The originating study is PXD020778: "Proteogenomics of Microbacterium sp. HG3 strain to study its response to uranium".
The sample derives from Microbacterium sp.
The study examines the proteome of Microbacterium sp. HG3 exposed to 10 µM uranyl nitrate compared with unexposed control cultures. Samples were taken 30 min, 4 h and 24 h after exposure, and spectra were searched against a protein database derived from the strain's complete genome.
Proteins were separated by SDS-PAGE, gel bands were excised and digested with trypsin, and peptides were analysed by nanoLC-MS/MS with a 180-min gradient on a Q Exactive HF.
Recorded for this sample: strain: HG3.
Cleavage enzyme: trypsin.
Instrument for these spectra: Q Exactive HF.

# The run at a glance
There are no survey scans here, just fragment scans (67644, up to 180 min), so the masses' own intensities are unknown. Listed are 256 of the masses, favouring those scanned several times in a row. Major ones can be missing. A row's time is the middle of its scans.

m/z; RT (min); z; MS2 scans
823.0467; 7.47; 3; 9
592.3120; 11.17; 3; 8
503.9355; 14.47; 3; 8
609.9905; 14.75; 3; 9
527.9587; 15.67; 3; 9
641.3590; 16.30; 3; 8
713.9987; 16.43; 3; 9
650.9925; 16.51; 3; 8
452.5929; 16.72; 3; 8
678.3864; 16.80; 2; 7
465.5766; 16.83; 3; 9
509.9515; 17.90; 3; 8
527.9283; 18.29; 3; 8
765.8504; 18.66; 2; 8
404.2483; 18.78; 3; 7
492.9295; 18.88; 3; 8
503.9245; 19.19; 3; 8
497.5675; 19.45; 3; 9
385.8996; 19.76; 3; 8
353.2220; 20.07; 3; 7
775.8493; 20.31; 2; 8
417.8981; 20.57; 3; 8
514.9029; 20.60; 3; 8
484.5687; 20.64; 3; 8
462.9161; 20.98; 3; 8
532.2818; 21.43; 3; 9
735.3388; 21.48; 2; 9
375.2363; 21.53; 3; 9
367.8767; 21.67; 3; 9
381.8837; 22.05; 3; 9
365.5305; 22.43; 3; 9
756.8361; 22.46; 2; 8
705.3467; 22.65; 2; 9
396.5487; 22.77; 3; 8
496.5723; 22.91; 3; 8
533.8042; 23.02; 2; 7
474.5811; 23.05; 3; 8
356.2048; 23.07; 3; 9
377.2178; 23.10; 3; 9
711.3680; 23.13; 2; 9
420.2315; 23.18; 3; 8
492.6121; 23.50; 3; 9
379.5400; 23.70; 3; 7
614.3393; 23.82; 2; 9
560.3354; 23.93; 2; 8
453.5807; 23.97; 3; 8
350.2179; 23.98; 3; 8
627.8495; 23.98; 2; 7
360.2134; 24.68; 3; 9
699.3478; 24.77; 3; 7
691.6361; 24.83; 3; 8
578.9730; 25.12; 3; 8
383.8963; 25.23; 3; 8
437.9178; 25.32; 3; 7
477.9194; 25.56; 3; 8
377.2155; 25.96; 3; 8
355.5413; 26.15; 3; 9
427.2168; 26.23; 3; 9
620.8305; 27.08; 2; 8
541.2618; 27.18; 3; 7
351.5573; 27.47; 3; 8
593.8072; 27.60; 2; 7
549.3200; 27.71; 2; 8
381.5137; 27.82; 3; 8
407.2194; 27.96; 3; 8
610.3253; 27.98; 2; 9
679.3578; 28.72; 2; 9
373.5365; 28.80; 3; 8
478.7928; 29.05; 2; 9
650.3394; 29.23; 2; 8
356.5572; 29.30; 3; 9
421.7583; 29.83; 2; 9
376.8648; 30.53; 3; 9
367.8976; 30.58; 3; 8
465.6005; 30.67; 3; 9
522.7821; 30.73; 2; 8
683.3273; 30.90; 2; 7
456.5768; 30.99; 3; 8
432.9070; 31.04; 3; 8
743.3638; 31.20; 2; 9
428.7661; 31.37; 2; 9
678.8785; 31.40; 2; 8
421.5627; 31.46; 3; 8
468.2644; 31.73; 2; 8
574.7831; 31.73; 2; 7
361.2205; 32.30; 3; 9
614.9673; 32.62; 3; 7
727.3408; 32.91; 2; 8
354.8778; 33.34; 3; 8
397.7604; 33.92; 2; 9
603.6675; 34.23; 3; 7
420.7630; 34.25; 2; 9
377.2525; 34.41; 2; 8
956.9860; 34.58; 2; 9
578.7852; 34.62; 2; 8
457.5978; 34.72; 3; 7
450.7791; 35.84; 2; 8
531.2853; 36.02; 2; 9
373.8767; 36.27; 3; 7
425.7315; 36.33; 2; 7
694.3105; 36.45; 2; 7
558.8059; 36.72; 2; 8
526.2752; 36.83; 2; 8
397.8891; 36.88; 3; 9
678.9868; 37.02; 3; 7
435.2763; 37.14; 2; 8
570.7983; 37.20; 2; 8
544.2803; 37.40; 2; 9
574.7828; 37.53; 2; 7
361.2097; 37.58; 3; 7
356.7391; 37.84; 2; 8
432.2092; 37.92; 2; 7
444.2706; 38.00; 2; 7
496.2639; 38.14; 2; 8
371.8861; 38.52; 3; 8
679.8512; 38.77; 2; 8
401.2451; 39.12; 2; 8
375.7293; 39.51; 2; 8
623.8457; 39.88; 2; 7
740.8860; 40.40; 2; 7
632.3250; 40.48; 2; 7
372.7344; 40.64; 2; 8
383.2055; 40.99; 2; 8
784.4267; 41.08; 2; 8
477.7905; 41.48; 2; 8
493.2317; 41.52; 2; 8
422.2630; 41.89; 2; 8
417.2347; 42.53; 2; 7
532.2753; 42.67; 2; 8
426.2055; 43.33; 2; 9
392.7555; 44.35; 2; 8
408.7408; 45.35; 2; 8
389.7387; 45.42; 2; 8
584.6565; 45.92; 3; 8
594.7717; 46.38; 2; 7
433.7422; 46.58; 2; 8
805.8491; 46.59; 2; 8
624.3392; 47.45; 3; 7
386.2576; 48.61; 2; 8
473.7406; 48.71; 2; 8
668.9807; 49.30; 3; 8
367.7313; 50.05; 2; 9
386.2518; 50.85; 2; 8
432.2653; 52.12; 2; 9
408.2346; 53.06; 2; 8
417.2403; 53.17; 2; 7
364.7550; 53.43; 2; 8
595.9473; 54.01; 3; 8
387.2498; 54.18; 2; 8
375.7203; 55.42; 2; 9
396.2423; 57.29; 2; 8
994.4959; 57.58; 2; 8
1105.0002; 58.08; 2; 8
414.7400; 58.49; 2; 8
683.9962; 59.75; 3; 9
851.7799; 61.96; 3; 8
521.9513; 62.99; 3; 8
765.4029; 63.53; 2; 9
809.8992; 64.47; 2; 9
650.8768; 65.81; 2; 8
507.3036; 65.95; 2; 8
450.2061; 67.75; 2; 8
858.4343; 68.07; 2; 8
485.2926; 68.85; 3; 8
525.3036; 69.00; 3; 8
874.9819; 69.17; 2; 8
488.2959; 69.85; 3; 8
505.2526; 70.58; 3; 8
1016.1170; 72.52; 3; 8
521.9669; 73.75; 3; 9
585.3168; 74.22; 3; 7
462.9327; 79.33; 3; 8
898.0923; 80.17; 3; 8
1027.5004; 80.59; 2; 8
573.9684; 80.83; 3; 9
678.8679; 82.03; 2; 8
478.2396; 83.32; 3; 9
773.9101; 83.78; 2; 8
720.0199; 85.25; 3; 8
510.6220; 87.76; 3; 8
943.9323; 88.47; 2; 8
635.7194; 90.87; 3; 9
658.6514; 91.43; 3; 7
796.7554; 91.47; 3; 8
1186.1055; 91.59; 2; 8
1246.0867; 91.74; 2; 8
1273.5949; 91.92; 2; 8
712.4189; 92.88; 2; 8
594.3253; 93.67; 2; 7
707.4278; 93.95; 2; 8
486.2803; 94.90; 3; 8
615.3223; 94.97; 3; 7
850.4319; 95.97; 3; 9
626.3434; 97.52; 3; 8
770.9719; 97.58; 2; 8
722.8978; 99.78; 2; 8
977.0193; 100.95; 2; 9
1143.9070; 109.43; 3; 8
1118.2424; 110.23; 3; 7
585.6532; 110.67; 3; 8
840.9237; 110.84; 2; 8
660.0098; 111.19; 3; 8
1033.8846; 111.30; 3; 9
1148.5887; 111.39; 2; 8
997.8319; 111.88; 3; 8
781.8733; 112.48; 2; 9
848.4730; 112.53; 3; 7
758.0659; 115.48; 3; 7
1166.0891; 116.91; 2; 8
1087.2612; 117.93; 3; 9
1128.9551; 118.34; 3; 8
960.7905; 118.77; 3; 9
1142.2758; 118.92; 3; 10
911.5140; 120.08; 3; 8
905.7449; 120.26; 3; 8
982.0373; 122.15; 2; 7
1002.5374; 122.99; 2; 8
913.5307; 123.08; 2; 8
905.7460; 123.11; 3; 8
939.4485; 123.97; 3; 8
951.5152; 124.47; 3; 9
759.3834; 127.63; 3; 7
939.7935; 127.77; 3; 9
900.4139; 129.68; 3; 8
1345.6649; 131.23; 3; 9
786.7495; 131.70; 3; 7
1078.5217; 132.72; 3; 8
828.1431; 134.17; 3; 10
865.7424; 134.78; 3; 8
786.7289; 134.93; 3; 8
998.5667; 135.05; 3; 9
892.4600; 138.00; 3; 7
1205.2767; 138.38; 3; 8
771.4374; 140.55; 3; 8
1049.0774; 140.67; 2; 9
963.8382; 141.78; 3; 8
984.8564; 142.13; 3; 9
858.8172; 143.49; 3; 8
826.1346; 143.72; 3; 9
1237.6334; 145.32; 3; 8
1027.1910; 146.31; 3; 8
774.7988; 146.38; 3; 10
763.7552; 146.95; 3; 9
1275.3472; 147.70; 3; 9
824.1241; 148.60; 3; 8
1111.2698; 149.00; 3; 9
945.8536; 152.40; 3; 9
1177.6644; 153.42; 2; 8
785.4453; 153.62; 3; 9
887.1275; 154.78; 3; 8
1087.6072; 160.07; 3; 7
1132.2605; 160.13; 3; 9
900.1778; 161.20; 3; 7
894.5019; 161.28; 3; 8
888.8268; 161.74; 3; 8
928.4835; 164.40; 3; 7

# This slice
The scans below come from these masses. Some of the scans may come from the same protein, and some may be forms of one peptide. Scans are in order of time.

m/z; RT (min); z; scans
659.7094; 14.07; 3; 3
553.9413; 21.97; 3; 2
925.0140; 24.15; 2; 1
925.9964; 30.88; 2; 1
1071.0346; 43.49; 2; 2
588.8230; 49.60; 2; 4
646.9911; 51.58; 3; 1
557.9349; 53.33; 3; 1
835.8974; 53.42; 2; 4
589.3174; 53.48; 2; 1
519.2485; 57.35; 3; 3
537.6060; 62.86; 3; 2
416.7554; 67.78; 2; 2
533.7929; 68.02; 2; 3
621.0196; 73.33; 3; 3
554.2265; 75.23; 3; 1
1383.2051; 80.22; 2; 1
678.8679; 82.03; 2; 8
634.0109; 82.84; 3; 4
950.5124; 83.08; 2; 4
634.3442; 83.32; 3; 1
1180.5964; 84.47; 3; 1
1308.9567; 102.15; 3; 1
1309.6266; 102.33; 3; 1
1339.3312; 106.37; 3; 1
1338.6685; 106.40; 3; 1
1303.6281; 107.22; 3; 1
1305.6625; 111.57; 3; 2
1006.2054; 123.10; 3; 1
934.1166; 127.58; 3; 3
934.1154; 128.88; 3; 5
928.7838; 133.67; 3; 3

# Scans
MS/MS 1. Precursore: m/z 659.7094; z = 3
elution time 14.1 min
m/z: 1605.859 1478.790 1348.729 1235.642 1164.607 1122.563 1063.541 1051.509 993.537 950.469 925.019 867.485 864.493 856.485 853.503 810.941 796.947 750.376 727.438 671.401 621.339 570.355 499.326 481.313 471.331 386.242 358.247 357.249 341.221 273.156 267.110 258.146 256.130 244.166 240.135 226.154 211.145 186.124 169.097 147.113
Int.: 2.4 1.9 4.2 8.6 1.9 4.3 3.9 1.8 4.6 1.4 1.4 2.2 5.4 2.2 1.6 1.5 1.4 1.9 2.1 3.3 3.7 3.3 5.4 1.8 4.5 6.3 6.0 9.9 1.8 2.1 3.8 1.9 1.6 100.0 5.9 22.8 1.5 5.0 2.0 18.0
Sequence: KGSIIATGQKEHEQILPK
Probability: 99%
Protein: Glycerol kinase GlpK (glpK, A0ACD4B1M4, Microbacterium maritypicum)
Peak annotations:
147.11 y1
169.10 b2-NH3
186.12 b2
211.15 internal-LP
226.15 y2-H2O
240.14 internal-KE-H2O
244.17 y2
256.13 b3-NH3
258.15 internal-KE
267.11 internal-EH
273.16 b3
357.25 y3
358.25 a4
386.24 b4
471.33 a5
481.31 b5-H2O
499.33 b5
570.36 b6
671.40 b7
727.44 y6
810.94 b15 2+
856.49 b9
864.49 y7
867.49 b16 2+
925.02 y17 2+
993.54 y8
1478.79 y13

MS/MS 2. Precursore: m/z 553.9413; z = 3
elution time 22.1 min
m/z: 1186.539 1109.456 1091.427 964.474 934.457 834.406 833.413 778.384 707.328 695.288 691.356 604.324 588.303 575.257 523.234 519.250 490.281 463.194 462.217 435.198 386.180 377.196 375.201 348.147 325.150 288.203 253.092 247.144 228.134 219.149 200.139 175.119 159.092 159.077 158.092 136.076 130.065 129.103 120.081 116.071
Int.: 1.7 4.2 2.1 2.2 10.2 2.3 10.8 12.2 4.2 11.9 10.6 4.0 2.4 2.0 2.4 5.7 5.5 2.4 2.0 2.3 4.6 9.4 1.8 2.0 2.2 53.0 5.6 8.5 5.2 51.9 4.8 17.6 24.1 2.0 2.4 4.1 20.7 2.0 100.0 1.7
Sequence: FVQVDHTGSTNADLR
Probability: 99%
Peak annotations:
120.08 imm(F)
158.09 y1-NH3
159.08 internal-TG
175.12 y1
200.14 internal-VQ-CO
219.15 a2
228.13 internal-VQ
247.14 b2
253.09 internal-DH
288.20 y2
375.20 b3
588.30 y5
707.33 y13 2+
833.41 y8
934.46 y9
1186.54 b11
Likely co-fragmented peptide: NRDHGDWSSNIAMR, charge 3, m/z 553.59; its peaks: y3 377.20, b3 386.18, y4 490.28, b4 523.23, y5 604.32, y6 691.36, b6 695.29, y7 778.38

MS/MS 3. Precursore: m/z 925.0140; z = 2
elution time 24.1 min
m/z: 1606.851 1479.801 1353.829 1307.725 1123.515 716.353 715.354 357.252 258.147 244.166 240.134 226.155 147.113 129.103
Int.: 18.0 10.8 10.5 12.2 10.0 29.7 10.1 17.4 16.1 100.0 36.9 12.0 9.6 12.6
Relative to scan 1, this peptide measures about 128.09 Da lighter. Recurring here: scan 1's y1, y2 and y3. Moved by the same mass: that scan's b4 to 258.15 (b3 here).
Sequence: GSIIATGQKEHEQILPK
Probability: 90%
Protein: Glycerol kinase GlpK (glpK, A0ACD4B1M4, Microbacterium maritypicum)
Peak annotations:
129.10 y1-H2O
147.11 y1
226.16 y2-H2O
240.13 b3-H2O
244.17 y2
258.15 b3
357.25 y3

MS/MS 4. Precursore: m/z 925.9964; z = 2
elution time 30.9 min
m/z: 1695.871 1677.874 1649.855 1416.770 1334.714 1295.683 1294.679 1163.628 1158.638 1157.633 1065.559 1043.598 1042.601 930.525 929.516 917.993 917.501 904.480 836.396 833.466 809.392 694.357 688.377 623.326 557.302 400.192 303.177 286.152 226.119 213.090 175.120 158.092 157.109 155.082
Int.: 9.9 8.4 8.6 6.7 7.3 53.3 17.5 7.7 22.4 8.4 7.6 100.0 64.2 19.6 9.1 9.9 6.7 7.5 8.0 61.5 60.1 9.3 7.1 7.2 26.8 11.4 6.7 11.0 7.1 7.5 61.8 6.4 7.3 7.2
Sequence: ADLTRHDIAAVGITNQR
Probability: 80%
Runners-up: ADITRHDIAAVGITNQR, 10%
Leucine and isoleucine cannot be told apart here.
Protein: Glycerol kinase GlpK (glpK, A0ACD4B1M4, Microbacterium maritypicum)
Peak annotations for the leading candidate:
157.11 y1-H2O
158.09 y1-NH3
175.12 y1
286.15 y2-NH3
303.18 y2
400.19 y3-NH3
557.30 b5
688.38 y6
694.36 b6
809.39 b7
904.48 b8-H2O
929.52 y9
1042.60 y10
1157.63 y11
1163.63 b11
1294.68 y12
1416.77 b14-H2O

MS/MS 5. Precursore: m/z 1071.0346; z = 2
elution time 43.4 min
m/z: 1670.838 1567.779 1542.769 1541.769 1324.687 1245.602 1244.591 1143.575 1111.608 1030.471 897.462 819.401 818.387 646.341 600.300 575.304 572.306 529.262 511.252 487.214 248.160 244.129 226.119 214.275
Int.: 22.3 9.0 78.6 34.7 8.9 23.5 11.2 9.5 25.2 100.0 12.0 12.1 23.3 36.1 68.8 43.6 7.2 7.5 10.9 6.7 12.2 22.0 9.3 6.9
Sequence: LDDKGAPTVTIPDGDAPTETK
Probability: 90%
Protein: Peptidyl-prolyl cis-trans isomerase (PWF71_09945, A0AAJ5SH46, Microbacterium maritypicum)
Peak annotations:
226.12 internal-GAP
244.13 internal-DK
248.16 y2
511.25 b5-H2O
529.26 b5
572.31 a6
575.30 y5
600.30 b6
646.34 y6
818.39 y8
897.46 b9
1030.47 y10
1111.61 b11
1244.59 y12
1541.77 y15

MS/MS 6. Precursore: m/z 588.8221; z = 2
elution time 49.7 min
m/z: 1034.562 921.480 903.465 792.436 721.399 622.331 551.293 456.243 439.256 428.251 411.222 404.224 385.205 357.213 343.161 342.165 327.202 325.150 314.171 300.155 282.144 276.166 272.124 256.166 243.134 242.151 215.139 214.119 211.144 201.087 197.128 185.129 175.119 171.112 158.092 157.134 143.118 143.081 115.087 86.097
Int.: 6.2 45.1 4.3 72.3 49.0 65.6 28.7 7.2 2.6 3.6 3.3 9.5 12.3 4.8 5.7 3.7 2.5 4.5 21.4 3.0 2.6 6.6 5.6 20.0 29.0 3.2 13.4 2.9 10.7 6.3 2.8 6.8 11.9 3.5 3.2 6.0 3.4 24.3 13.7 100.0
Sequence: AALEAVAFQTR
Probability: 99%
Protein: Glycerol kinase GlpK (glpK, A0ACD4B1M4, Microbacterium maritypicum)
Peak annotations:
86.10 imm(L/I)
115.09 a2
143.08 b2
143.12 internal-AV-CO
157.13 internal-AL-CO
158.09 y1-NH3
171.11 internal-AV
175.12 y1
185.13 internal-AL
201.09 internal-EA
215.14 internal-LE-CO
242.15 internal-AVA
243.13 internal-LE
256.17 b3
276.17 y2
282.14 internal-EAV-H2O
300.16 internal-EAV
314.17 internal-ALE
357.21 a4
385.21 b4
404.22 y3
428.25 a5
456.24 b5
551.29 y4
622.33 y5
721.40 y6
792.44 y7
903.47 y8-H2O
921.48 y8
1034.56 y9

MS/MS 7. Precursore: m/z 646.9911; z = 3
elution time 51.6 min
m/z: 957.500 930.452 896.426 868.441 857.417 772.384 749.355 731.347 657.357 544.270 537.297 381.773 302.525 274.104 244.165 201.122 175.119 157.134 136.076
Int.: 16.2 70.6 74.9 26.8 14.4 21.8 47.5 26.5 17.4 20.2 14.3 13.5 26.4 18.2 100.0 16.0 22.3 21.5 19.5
Sequence: RYSPSASFISADLGQDPK
Probability: 90%
Peak annotations:
136.08 imm(Y)
201.12 internal-IS
244.17 y2
274.10 internal-SAD
544.27 y5
657.36 y6
731.35 b7-H2O
749.36 b7
772.38 y7
896.43 b8
930.45 y9

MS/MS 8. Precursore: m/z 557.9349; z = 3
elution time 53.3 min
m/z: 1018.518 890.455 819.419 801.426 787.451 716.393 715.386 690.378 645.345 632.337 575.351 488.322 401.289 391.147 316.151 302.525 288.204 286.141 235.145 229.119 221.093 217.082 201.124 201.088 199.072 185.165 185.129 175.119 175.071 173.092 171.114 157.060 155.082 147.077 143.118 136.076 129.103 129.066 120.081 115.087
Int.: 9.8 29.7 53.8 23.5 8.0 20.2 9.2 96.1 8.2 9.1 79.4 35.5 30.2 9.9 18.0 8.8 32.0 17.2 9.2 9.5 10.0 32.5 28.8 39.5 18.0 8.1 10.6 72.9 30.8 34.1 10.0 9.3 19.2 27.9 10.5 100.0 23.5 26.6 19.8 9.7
Sequence: SSSEVYGAAEDSSLLR with an M+1 precursor
Probability: 99%
Protein: Glycerol kinase GlpK (glpK, A0ACD4B1M4, Microbacterium maritypicum)
Peak annotations:
129.07 internal-GA
136.08 imm(Y)
147.08 a2
157.06 b2-H2O
173.09 internal-AE-CO
175.07 b2
175.12 y1
199.07 internal-SE-H2O
201.09 internal-AE
201.12 internal-SL
217.08 internal-SE
221.09 internal-YG
229.12 internal-EV
288.20 y2
316.15 internal-SEV
391.15 b4
401.29 y3
488.32 y4
575.35 y5
690.38 y6
819.42 y7
890.46 y8
1018.52 y10

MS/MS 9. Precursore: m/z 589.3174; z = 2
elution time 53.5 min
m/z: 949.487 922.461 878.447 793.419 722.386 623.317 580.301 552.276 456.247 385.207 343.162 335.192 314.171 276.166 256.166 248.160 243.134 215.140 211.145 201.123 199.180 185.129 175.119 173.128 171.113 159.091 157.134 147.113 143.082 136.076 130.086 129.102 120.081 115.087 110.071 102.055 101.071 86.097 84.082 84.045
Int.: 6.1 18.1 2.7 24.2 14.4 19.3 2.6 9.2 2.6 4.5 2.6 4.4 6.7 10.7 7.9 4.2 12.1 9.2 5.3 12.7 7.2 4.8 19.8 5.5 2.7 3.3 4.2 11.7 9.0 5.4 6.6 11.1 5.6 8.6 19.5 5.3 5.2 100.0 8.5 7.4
Relative to scan 6, this peptide measures about 0.99 Da heavier. The peaks in common include scan 6's b2, b3, b4, b5, y1 and y2. Moved by the same mass: that scan's y4 to 552.28, y5 to 623.32, y6 to 722.39, y7 to 793.42, y8 to 922.46.
Sequence: AALEAVAFQ[+0.9840]TR
Probability: 98%
Protein: Glycerol kinase GlpK (glpK, A0ACD4B1M4, Microbacterium maritypicum)
Peak annotations:
84.05 imm(E-H2O)
86.10 imm(L/I)
102.06 imm(E)
115.09 a2
120.08 imm(F)
143.08 b2
157.13 internal-AL-CO
171.11 internal-AV
175.12 y1
185.13 internal-AL
215.14 internal-LE-CO
243.13 internal-LE
256.17 b3
276.17 y2
314.17 internal-ALE
385.21 b4
456.25 b5
552.28 y4
580.30 precursor-H2O 2+
623.32 y5
722.39 y6
793.42 y7
922.46 y8

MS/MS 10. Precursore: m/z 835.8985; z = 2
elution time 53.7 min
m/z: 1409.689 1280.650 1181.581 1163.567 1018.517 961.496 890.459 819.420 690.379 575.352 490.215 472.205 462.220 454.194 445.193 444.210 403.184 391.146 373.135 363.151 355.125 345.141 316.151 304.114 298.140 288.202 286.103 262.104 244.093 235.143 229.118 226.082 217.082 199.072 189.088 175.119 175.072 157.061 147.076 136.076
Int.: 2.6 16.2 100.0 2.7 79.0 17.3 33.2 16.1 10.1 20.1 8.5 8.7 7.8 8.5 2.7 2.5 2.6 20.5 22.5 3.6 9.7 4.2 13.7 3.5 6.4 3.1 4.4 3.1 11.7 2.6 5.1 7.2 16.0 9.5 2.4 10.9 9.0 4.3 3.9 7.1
Sequence: SSSEVYGAAEDSSLLR
Probability: 99%
Protein: Glycerol kinase GlpK (glpK, A0ACD4B1M4, Microbacterium maritypicum)
Peak annotations:
136.08 imm(Y)
147.08 a2
157.06 b2-H2O
175.07 b2
175.12 y1
189.09 internal-SE-CO
199.07 internal-SE-H2O
217.08 internal-SE
229.12 internal-EV
244.09 b3-H2O
262.10 b3
286.10 internal-SSE-H2O
288.20 y2
298.14 internal-SEV-H2O
304.11 internal-SSE
316.15 internal-SEV
363.15 a4
373.14 b4-H2O
391.15 b4
403.18 internal-SSEV
462.22 a5
472.21 b5-H2O
490.22 b5
575.35 y5
690.38 y6
819.42 y7
890.46 y8
961.50 y9
1018.52 y10
1163.57 y11-H2O
1181.58 y11
1280.65 y12
1409.69 y13

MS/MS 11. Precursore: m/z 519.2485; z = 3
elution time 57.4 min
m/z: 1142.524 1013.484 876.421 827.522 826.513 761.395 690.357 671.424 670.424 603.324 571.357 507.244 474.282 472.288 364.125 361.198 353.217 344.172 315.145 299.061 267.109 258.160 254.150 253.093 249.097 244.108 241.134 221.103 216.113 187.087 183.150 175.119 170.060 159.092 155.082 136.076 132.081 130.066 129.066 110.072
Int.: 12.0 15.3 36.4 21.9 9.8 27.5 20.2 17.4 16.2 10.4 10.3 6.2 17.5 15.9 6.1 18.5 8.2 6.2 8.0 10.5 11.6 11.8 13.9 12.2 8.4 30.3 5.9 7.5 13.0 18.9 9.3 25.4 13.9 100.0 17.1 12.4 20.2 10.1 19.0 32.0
Sequence: AGWVEHDASEIWR
Probability: 99%
Protein: Glycerol kinase GlpK (glpK, A0ACD4B1M4, Microbacterium maritypicum)
Peak annotations:
110.07 imm(H)
129.07 b2
159.09 imm(W)
175.12 y1
216.11 internal-GW-CO
244.11 internal-GW
249.10 internal-EH-H2O
253.09 internal-HD
267.11 internal-EH
315.15 b3
344.17 y2-NH3
361.20 y2
474.28 y3
507.24 y8 2+
603.32 y4
690.36 y5
761.40 y6
876.42 y7
1013.48 y8
1142.52 y9
Likely co-fragmented peptide: IPGVVVPISR, charge 2, m/z 518.83; its peaks: y4 472.29, y5 571.36, y6 670.42, y8 826.51

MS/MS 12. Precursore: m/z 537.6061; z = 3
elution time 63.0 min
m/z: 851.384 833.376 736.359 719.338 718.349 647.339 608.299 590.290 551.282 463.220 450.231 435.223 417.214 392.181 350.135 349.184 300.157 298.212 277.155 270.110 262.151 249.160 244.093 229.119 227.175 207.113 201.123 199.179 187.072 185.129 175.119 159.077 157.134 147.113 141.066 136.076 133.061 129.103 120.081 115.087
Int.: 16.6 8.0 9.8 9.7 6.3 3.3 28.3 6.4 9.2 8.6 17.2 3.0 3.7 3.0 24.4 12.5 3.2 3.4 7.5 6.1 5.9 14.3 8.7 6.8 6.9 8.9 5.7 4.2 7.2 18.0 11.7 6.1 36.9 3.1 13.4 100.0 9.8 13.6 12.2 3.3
Sequence: ADYILAIDQGTTSSR
Probability: 99%
Protein: Glycerol kinase GlpK (glpK, A0ACD4B1M4, Microbacterium maritypicum)
Peak annotations:
136.08 imm(Y)
157.13 internal-LA-CO
159.08 a2
175.12 y1
185.13 internal-LA
187.07 b2
199.18 internal-IL-CO
201.12 internal-ID-CO
227.18 internal-IL
229.12 internal-ID
244.09 internal-DQ
249.16 internal-YI-CO
262.15 y2
277.16 internal-YI
298.21 internal-ILA
300.16 internal-AID
349.18 y3
350.14 b3
392.18 internal-DYI
435.22 a4
450.23 y4
463.22 b4
551.28 y5
590.29 y6-H2O
608.30 y6
647.34 b6
718.35 y7-H2O
719.34 y7-NH3
736.36 y7
833.38 y8-H2O
851.38 y8

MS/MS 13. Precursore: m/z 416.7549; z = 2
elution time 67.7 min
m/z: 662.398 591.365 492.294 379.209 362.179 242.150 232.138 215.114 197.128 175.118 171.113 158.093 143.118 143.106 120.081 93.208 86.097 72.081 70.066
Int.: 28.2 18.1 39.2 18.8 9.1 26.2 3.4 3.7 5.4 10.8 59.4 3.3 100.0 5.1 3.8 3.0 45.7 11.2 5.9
Sequence: GLAVLFGR
Probability: 99%
Protein: Thiamine-monophosphate kinase (thiL, A0AAJ5SFX4, Microbacterium maritypicum)
Peak annotations:
72.08 imm(V)
86.10 imm(L/I)
120.08 imm(F)
143.12 a2
158.09 y1-NH3
171.11 b2
175.12 y1
215.11 y2-NH3
232.14 y2
242.15 b3
362.18 y3-NH3
379.21 y3
492.29 y4
591.37 y5
662.40 y6

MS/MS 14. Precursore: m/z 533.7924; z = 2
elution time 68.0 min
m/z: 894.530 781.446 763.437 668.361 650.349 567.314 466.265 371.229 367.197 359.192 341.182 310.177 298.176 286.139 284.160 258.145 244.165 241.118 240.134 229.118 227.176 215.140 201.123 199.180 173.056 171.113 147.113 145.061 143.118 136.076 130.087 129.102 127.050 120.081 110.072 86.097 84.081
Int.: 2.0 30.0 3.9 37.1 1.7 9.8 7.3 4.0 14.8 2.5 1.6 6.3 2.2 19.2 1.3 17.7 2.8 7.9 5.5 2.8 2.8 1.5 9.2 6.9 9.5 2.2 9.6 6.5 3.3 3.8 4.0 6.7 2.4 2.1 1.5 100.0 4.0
Sequence: N[+0.9840]GLLTTVGYK
Probability: 98%
Protein: Glycerol kinase GlpK (glpK, A0ACD4B1M4, Microbacterium maritypicum)
Peak annotations:
84.08 imm(K-NH3)
86.10 imm(L/I)
129.10 y1-H2O
130.09 y1-NH3
136.08 imm(Y)
143.12 internal-GL-CO
145.06 a2
147.11 y1
171.11 internal-GL
173.06 b2
199.18 internal-LL-CO
201.12 internal-TV
215.14 internal-LT
227.18 internal-LL
258.15 a3
284.16 y5 2+
286.14 b3
310.18 y2
359.19 internal-TTVG
367.20 y3
466.27 y4
567.31 y5
650.35 y6-H2O
668.36 y6
763.44 y7-H2O
781.45 y7
894.53 y8

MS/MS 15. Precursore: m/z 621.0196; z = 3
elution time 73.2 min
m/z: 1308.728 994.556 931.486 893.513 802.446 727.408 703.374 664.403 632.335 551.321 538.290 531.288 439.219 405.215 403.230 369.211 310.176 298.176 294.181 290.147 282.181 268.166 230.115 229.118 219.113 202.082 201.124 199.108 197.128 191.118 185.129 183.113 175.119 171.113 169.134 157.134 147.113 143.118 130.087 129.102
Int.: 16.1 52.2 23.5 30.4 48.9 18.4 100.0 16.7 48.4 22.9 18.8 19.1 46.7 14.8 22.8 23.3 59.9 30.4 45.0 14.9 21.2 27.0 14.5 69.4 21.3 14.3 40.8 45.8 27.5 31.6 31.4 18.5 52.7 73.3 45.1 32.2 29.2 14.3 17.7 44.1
Sequence: TPVALASNLTTQLKEFK
Probability: 99%
Peak annotations:
129.10 y1-H2O
130.09 y1-NH3
147.11 y1
171.11 a2
199.11 b2
268.17 internal-PVA
294.18 y2
298.18 b3
369.21 b4
405.22 y3-H2O
551.32 y4
664.40 y5
893.51 y7
994.56 y8
1308.73 y11

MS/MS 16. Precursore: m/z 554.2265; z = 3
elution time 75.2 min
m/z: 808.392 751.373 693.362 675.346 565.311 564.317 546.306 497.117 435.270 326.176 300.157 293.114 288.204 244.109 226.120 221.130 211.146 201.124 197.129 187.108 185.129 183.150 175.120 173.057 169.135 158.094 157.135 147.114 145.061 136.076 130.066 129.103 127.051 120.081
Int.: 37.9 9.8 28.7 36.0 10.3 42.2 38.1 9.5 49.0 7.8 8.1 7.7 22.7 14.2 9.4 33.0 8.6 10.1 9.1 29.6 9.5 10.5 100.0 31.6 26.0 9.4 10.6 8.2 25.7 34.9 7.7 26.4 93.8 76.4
Sequence: not identified

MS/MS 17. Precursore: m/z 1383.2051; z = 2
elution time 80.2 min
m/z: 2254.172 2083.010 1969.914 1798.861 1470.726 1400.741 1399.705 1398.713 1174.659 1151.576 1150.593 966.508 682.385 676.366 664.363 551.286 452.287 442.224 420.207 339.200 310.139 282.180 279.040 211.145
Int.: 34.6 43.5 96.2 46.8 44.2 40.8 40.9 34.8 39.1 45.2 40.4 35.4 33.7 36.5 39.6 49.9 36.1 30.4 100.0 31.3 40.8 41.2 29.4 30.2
Sequence: ETPIAGILGDQQAATFGQ[+0.9840]AAFQKGESK with an M+1 precursor
Probability: 40%
Runners-up: ETPIAGILGDQQAATFGQAAFQKGESK with an M+2 precursor, 20%; ETPIAGILGDQQAATFGQAAFQ[+0.9840]KGESK with an M+1 precursor, 15%; ETPIAGILGDQ[+0.9840]QAATFGQAAFQKGESK with an M+1 precursor, 5%; something else, 20%
The 1 Da shift has two readings: isotope or deamidation.
Protein: Glycerol kinase GlpK (glpK, A0ACD4B1M4, Microbacterium maritypicum), if the peptide is right
Peak annotations for the leading candidate:
211.15 internal-PI
282.18 internal-PIA
310.14 b3-H2O
420.21 y4
452.29 internal-PIAGI
551.29 b6-H2O
664.36 b7-H2O
676.37 y6
682.39 b7
1151.58 y11
1399.71 y13
1470.73 y14
1969.91 y19
2083.01 y20

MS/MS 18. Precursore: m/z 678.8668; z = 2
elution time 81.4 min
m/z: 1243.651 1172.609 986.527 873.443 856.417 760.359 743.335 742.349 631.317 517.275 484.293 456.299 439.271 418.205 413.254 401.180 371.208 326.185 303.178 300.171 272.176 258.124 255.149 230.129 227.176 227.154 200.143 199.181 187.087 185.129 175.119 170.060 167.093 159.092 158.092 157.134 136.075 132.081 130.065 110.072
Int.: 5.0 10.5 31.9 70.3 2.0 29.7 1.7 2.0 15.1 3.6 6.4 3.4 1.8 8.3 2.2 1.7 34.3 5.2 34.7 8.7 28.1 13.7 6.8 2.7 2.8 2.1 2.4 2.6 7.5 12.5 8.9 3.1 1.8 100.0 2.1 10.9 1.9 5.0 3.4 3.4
Sequence: IAWILENVDGAR
Probability: 99%
Protein: Glycerol kinase GlpK (glpK, A0ACD4B1M4, Microbacterium maritypicum)
Peak annotations:
157.13 a2
158.09 y1-NH3
159.09 imm(W)
175.12 y1
185.13 b2
199.18 internal-IL-CO
227.18 internal-IL
230.13 internal-AW-CO
258.12 internal-AW
272.18 internal-WI-CO
300.17 internal-WI
303.18 y3
371.21 b3
401.18 y4-NH3
413.25 internal-WIL
418.21 y4
456.30 a4
484.29 b4
517.28 y5
631.32 y6
742.35 y7-H2O
743.34 y7-NH3
760.36 y7
856.42 y8-NH3
873.44 y8
986.53 y9
1172.61 y10
1243.65 y11

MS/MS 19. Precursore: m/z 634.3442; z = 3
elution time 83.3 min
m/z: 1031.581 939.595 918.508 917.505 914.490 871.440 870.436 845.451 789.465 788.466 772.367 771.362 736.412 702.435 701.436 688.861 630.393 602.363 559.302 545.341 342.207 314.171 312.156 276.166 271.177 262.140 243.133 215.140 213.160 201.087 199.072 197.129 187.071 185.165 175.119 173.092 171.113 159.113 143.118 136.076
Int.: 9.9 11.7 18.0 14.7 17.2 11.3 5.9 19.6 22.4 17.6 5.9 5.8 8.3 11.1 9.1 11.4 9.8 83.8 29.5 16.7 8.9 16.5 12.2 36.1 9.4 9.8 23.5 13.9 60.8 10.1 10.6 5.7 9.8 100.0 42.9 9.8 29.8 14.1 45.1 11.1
Sequence: AVGNATDAAVLESVGGTVLR with an M+1 precursor
Probability: 90%
Peak annotations:
143.12 a2
171.11 b2
175.12 y1
271.18 y2-NH3
545.34 y5
602.36 y6
701.44 y7
702.44 y7 iso1
771.36 b9
772.37 b9 iso1
788.47 y8
789.47 y8 iso1
870.44 b10
871.44 b10 iso1
917.51 y9
918.51 y9 iso1

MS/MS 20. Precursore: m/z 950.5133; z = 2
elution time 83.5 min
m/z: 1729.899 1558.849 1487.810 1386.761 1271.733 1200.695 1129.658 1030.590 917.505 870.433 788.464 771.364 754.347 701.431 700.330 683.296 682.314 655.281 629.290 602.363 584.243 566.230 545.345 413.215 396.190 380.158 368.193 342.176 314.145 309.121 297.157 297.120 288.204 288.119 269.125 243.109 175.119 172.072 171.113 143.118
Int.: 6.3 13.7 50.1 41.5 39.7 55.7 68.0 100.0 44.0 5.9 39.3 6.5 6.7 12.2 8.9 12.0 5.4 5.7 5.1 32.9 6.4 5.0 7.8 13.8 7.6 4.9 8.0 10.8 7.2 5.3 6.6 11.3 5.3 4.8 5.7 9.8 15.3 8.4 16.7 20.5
Sequence: AVGNATDAAVLESVGGTVLR
Probability: 99%
Peak annotations:
143.12 a2
171.11 b2
172.07 internal-GN
175.12 y1
243.11 internal-GNA
288.12 internal-ATD
288.20 y2
342.18 b4
396.19 b5-NH3
413.22 b5
545.35 y5
602.36 y6
629.29 b7
682.31 b8-H2O
683.30 b8-NH3
700.33 b8
701.43 y7
771.36 b9
788.46 y8
870.43 b10
917.51 y9
1030.59 y10
1129.66 y11
1200.70 y12
1271.73 y13
1386.76 y14
1487.81 y15
1558.85 y16
1729.90 y18

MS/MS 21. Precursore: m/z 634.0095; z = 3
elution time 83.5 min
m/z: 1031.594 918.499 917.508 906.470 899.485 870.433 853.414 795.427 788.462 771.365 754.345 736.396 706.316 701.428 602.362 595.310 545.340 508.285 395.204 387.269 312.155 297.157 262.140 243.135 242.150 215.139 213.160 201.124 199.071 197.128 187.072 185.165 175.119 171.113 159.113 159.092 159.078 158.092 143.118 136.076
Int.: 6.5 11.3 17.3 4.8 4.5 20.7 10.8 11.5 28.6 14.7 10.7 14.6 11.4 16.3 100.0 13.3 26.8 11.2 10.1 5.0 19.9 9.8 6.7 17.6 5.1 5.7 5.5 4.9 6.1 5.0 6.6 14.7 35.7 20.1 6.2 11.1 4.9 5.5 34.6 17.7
The same neutral mass as scan 20, in a different charge state and at about the same time. The peaks in common include scan 20's b9, b10, y1, y5, y6, y7, y8 and y9.
Sequence: AVGNATDAAVLESVGGTVLR
Probability: 99%
Peak annotations:
143.12 a2
158.09 y1-NH3
159.08 internal-GT
171.11 b2
175.12 y1
185.17 internal-VL-CO
187.07 internal-DA
201.12 internal-TV
213.16 internal-VL
215.14 internal-LE-CO
242.15 internal-AAV
243.14 internal-LE
387.27 y3
395.20 b5-H2O
545.34 y5
602.36 y6
701.43 y7
771.37 b9
788.46 y8
870.43 b10
917.51 y9
Likely co-fragmented peptide: SGIHIIDLQQSLGYIDK, charge 3, m/z 634.01; its peaks: y2 262.14, b5 508.29, y5 595.31, b7 736.40, y7 795.43

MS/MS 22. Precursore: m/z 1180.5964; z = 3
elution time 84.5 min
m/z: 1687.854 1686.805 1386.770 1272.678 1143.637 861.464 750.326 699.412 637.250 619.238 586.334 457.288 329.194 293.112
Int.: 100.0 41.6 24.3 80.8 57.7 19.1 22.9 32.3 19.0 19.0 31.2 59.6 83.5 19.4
Sequence: TDYEAGIGLGKYNDIQIGDEIETTELIEKPRG with an M+2 precursor
Probability: 85%
Runners-up: something else, 15%
Peak annotations:
293.11 internal-YE
329.19 y3
457.29 y4
586.33 y5
619.24 b6-H2O
637.25 b6
699.41 y6
750.33 b7
1143.64 y10
1272.68 y11

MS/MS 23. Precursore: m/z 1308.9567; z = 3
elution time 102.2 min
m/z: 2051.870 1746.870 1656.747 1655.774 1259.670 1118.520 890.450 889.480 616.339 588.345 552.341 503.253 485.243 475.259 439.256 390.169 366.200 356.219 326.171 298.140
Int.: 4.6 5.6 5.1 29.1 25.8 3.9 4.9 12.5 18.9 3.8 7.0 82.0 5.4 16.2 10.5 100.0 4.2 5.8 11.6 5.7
Sequence: M[+15.9949]IEILPSYVEGAWWTPSSDAEATDVRDASTGEVVAR
Probability: 60%
Runners-up: something else, 40%
Peak annotations:
326.17 b3-CH4SO
356.22 internal-IEI
366.20 y7 2+
390.17 b3
439.26 b4-CH4SO
475.26 a4
485.24 b4-H2O
503.25 b4
552.34 b5-CH4SO
588.35 a5
616.34 b5
889.48 y9
1259.67 y12
1746.87 y17

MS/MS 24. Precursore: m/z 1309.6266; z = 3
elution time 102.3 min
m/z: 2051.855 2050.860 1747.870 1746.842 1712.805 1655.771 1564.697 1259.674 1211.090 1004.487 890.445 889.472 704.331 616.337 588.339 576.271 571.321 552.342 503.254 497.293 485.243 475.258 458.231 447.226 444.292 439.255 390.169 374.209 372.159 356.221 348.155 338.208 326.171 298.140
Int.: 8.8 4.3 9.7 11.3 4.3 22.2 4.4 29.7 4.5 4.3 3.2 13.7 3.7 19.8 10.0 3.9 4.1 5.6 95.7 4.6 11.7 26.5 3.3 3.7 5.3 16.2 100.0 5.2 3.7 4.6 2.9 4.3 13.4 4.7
Sequence: M[+15.9949]IEILPSYVEGAWWTPSSDAEATDVRDASTGEVVAR with an M+2 precursor
Probability: 60%
Runners-up: something else, 40%
Peak annotations:
326.17 b3-CH4SO
348.16 internal-PSY
372.16 b3-H2O
390.17 b3
439.26 b4-CH4SO
444.29 y4
447.23 internal-PSYV
475.26 a4
485.24 b4-H2O
503.25 b4
552.34 b5-CH4SO
588.34 a5
616.34 b5
889.47 y9
1004.49 y10
1259.67 y12
1746.84 y17

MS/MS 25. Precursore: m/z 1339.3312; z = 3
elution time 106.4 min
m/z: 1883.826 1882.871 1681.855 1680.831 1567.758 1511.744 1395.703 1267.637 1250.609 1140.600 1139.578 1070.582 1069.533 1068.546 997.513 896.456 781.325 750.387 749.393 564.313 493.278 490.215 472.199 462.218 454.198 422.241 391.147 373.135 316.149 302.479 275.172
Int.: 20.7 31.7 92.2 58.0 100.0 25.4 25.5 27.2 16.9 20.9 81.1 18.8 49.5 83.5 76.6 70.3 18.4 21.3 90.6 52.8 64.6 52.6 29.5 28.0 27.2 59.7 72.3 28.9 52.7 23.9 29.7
Sequence: SSSEVYGAAEDSSLLRETPIAGILGDQQAATFGQAAFQK with an M+2 precursor
Probability: 90%
Protein: Glycerol kinase GlpK (glpK, A0ACD4B1M4, Microbacterium maritypicum)
Peak annotations:
275.17 y2
316.15 internal-SEV
373.14 b4-H2O
391.15 b4
422.24 y3
462.22 a5
472.20 b5-H2O
490.22 b5
493.28 y4
564.31 y5
749.39 y7
896.46 y8
997.51 y9
1068.55 y10
1139.58 y11
1250.61 y12-NH3
1267.64 y12
1395.70 y13
1567.76 y15
1680.83 y16
1882.87 b18

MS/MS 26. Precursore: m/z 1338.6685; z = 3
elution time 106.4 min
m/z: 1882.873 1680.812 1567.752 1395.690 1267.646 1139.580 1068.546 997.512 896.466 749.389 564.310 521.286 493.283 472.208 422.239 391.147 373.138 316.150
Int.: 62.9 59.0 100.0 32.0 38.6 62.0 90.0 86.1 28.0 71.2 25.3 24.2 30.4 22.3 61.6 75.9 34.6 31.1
Sequence: SSSEVYGAAEDSSLLRETPIAGILGDQQAATFGQAAFQK
Probability: 90%
Protein: Glycerol kinase GlpK (glpK, A0ACD4B1M4, Microbacterium maritypicum)
Peak annotations:
316.15 internal-SEV
373.14 b4-H2O
391.15 b4
422.24 y3
472.21 b5-H2O
493.28 y4
564.31 y5
749.39 y7
896.47 y8
997.51 y9
1068.55 y10
1139.58 y11
1267.65 y12
1395.69 y13
1567.75 y15
1680.81 y16
1882.87 b18

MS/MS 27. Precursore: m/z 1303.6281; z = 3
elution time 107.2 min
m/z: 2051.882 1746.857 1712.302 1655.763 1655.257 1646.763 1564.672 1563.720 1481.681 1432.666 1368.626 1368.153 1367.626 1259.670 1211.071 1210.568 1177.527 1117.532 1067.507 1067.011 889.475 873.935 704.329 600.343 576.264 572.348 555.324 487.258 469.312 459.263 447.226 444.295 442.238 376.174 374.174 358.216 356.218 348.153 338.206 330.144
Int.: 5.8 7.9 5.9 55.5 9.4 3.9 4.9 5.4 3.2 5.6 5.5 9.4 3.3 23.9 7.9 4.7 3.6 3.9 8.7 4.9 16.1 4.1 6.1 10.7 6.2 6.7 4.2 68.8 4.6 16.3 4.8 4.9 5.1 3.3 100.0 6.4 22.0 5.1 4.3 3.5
Sequence: MIEILPSYVEGAWWTPSSDAEATDVRDASTGEVVAR
Probability: 90%
Peak annotations:
330.14 internal-PSY-H2O
338.21 internal-IEI-H2O
348.15 internal-PSY
356.22 internal-IEI
374.17 b3
442.24 internal-VRDA
444.30 y4
447.23 internal-PSYV
459.26 a4
487.26 b4
555.32 y5-H2O
572.35 a5
576.26 internal-PSYVE
600.34 b5
873.94 y17 2+
889.48 y9
1067.01 y21 2+
1067.51 y21 2+ iso1
1117.53 y22 2+
1210.57 y23 2+
1211.07 y23 2+ iso1
1259.67 y12
1367.63 y26 2+
1481.68 y28 2+
1646.76 y31-NH3 2+
1655.26 y31 2+
1746.86 y17

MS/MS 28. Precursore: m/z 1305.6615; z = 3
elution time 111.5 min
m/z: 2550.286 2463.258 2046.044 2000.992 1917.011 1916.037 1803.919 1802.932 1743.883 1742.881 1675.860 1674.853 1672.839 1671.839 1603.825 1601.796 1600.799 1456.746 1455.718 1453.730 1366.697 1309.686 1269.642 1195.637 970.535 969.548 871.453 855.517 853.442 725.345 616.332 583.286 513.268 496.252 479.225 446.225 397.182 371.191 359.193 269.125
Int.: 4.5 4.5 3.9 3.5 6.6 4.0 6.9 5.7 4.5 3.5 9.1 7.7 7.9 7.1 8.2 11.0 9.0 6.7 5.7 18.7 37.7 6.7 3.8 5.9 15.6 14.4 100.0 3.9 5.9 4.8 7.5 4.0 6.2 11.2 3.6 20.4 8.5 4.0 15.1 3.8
Sequence: VGTLTLNRNPENFFAQIEQAAFSPGNQVPGTGISPDK
Probability: 99%
Peak annotations:
269.13 internal-PGN
359.19 y3
371.19 internal-QIE
397.18 internal-PGNQ
446.23 y4
496.25 internal-PGNQV
513.27 internal-PGTGIS
616.33 y6
853.44 y9-H2O
855.52 b8
871.45 y9
969.55 b9
1195.64 b11
1269.64 y13
1309.69 b12
1366.70 y14
1453.73 y15
1456.75 b13
1600.80 y16
1601.80 y16 iso1
1603.83 b14
1671.84 y17
1672.84 y17 iso1
1674.85 b15
1675.86 b15 iso1
1742.88 y18
1743.88 y18 iso1
1802.93 b16

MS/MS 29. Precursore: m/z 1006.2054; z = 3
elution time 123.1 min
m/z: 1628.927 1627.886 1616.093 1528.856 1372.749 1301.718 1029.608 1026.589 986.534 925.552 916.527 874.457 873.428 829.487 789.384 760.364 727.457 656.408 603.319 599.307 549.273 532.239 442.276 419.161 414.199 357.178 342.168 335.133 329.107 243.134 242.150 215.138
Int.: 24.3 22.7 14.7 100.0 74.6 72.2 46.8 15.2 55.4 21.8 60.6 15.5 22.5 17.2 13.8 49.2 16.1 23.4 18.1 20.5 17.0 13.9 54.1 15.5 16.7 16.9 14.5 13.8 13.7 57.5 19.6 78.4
Sequence: LENGYTLDELGALVGVAGSQLSLIENGKR
Probability: 90%
Peak annotations:
215.14 a2
242.15 internal-QL
243.13 b2
335.13 internal-NGY
357.18 b3
414.20 b4
603.32 y5
829.49 y7
916.53 y8
1029.61 y9
1301.72 y12
1372.75 y13
1528.86 y15
1627.89 y16

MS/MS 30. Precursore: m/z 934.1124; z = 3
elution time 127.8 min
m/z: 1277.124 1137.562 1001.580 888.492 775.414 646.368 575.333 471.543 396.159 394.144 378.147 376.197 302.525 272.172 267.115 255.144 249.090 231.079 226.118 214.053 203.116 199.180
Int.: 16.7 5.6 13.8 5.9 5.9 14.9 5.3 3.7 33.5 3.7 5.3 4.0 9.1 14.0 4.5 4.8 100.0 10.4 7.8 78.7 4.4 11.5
Sequence: TM[+15.9949]FMDLETLEWRDDILEAFGVPR
Probability: 90%
Protein: Glycerol kinase GlpK (glpK, A0ACD4B1M4, Microbacterium maritypicum)
Peak annotations:
231.08 b2-H2O
249.09 b2
255.14 y2-NH3
272.17 y2
378.15 b3-H2O
394.14 internal-FMD
396.16 b3
575.33 y5
646.37 y6
775.41 y7
888.49 y8
1001.58 y9
1137.56 y19 2+

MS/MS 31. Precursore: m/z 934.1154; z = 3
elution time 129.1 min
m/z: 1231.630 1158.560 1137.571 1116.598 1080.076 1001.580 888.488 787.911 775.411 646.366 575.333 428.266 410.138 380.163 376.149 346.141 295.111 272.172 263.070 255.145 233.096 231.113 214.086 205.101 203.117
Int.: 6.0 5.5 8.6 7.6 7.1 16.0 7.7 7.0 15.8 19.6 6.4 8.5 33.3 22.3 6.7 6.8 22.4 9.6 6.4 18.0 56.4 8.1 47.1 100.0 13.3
The same precursor as scan 30. A modification may sit on another residue here, which would move the fragments between the two sites. The peaks in common include scan 30's y2, y5, y6, y7, y8, y9 and y19 2+.
Sequence: TMFM[+15.9949]DLETLEWRDDILEAFGVPR
Probability: 99%
Protein: Glycerol kinase GlpK (glpK, A0ACD4B1M4, Microbacterium maritypicum)
Peak annotations:
205.10 a2
233.10 b2
255.15 y2-NH3
263.07 internal-M[+15.9949]D
272.17 y2
295.11 internal-FM[+15.9949]
380.16 b3
410.14 internal-FM[+15.9949]D
428.27 y4
575.33 y5
646.37 y6
775.41 y7
888.49 y8
1001.58 y9
1116.60 y10
1137.57 y19 2+
1231.63 y11

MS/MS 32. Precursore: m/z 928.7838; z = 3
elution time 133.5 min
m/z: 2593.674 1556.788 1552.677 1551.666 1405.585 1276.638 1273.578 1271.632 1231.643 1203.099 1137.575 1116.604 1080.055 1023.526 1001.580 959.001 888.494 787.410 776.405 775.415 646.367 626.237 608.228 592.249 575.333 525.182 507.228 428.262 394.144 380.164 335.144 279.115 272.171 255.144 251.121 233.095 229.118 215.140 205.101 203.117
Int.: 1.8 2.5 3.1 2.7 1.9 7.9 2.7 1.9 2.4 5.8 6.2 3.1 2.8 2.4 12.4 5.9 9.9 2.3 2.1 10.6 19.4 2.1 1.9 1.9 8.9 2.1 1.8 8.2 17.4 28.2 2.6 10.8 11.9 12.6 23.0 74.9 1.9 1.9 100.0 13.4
Against scan 30, the neutral mass is about 15.99 Da lighter. Shared peaks include that scan's y2, y5, y6, y7, y8, y9 and y19 2+. Shifted by that mass: that scan's b3 to 380.16.
Sequence: TMFMDLETLEWRDDILEAFGVPR
Probability: 99%
Protein: Glycerol kinase GlpK (glpK, A0ACD4B1M4, Microbacterium maritypicum)
Peak annotations:
205.10 a2
215.14 internal-TL
229.12 internal-DL
233.10 b2
251.12 internal-MF-CO
255.14 y2-NH3
272.17 y2
279.12 internal-MF
380.16 b3
394.14 internal-FMD
428.26 y4
507.23 internal-FMDL
525.18 internal-MFMD
575.33 y5
608.23 b5-H2O
626.24 b5
646.37 y6
775.42 y7
787.41 y13 2+
888.49 y8
959.00 y16 2+
1001.58 y9
1023.53 y17 2+
1080.06 y18 2+
1116.60 y10
1137.58 y19 2+
1203.10 y20 2+
1231.64 y11
1276.64 y21 2+
1556.79 y13-NH3

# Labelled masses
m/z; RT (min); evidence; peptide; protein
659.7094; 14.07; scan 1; KGSIIATGQKEHEQILPK; glpK
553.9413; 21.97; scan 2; FVQVDHTGSTNADLR; -
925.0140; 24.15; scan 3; GSIIATGQKEHEQILPK; glpK
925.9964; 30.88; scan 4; ADLTRHDIAAVGITNQR (I or L uncertain); glpK
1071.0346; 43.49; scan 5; LDDKGAPTVTIPDGDAPTETK; Peptidyl-prolyl cis-trans isomerase (A0AAJ5SH46)
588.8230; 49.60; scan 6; AALEAVAFQTR; glpK
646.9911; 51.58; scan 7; RYSPSASFISADLGQDPK; -
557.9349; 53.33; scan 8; SSSEVYGAAEDSSLLR with an M+1 precursor; glpK
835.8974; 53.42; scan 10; SSSEVYGAAEDSSLLR; glpK
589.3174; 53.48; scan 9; AALEAVAFQ[+0.9840]TR; glpK
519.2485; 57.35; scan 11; AGWVEHDASEIWR; glpK
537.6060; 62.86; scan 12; ADYILAIDQGTTSSR; glpK
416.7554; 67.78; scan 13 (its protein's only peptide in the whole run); GLAVLFGR; thiL (rests on one peptide)
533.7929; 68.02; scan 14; N[+0.9840]GLLTTVGYK; glpK
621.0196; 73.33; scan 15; TPVALASNLTTQLKEFK; -
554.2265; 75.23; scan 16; unknown; -
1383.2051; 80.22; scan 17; ETPIAGILGDQQAATFGQ[+0.9840]AAFQKGESK with an M+1 precursor (only a guess); glpK, if the peptide is right
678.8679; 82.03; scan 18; IAWILENVDGAR; glpK
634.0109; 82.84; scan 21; AVGNATDAAVLESVGGTVLR; -
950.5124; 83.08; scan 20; AVGNATDAAVLESVGGTVLR; -
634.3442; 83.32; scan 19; AVGNATDAAVLESVGGTVLR with an M+1 precursor; -
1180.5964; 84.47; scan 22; TDYEAGIGLGKYNDIQIGDEIETTELIEKPRG with an M+2 precursor; -
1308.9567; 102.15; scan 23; M[+15.9949]IEILPSYVEGAWWTPSSDAEATDVRDASTGEVVAR (uncertain); -
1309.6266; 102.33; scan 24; M[+15.9949]IEILPSYVEGAWWTPSSDAEATDVRDASTGEVVAR with an M+2 precursor (uncertain); -
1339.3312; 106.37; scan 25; SSSEVYGAAEDSSLLRETPIAGILGDQQAATFGQAAFQK with an M+2 precursor; glpK
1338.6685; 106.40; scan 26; SSSEVYGAAEDSSLLRETPIAGILGDQQAATFGQAAFQK; glpK
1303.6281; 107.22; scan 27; MIEILPSYVEGAWWTPSSDAEATDVRDASTGEVVAR; -
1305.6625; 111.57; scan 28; VGTLTLNRNPENFFAQIEQAAFSPGNQVPGTGISPDK; -
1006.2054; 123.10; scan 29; LENGYTLDELGALVGVAGSQLSLIENGKR; -
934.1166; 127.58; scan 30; TM[+15.9949]FMDLETLEWRDDILEAFGVPR; glpK
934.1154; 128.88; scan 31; TMFM[+15.9949]DLETLEWRDDILEAFGVPR; glpK
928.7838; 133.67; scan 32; TMFMDLETLEWRDDILEAFGVPR; glpK

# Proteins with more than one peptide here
- Scans 1, 3, 4, 6, 8, 9, 10, 11, 12, 14, 18, 25, 26, 30, 31 and 32: 11 peptides of Glycerol kinase GlpK (glpK, A0ACD4B1M4, Microbacterium maritypicum). These scans cover residues 2-16, 23-53, 66-82, 140-151, 191-213, 221-259, 285-294 and 381-391 of its 504 residues. Scan 17 may belong here too.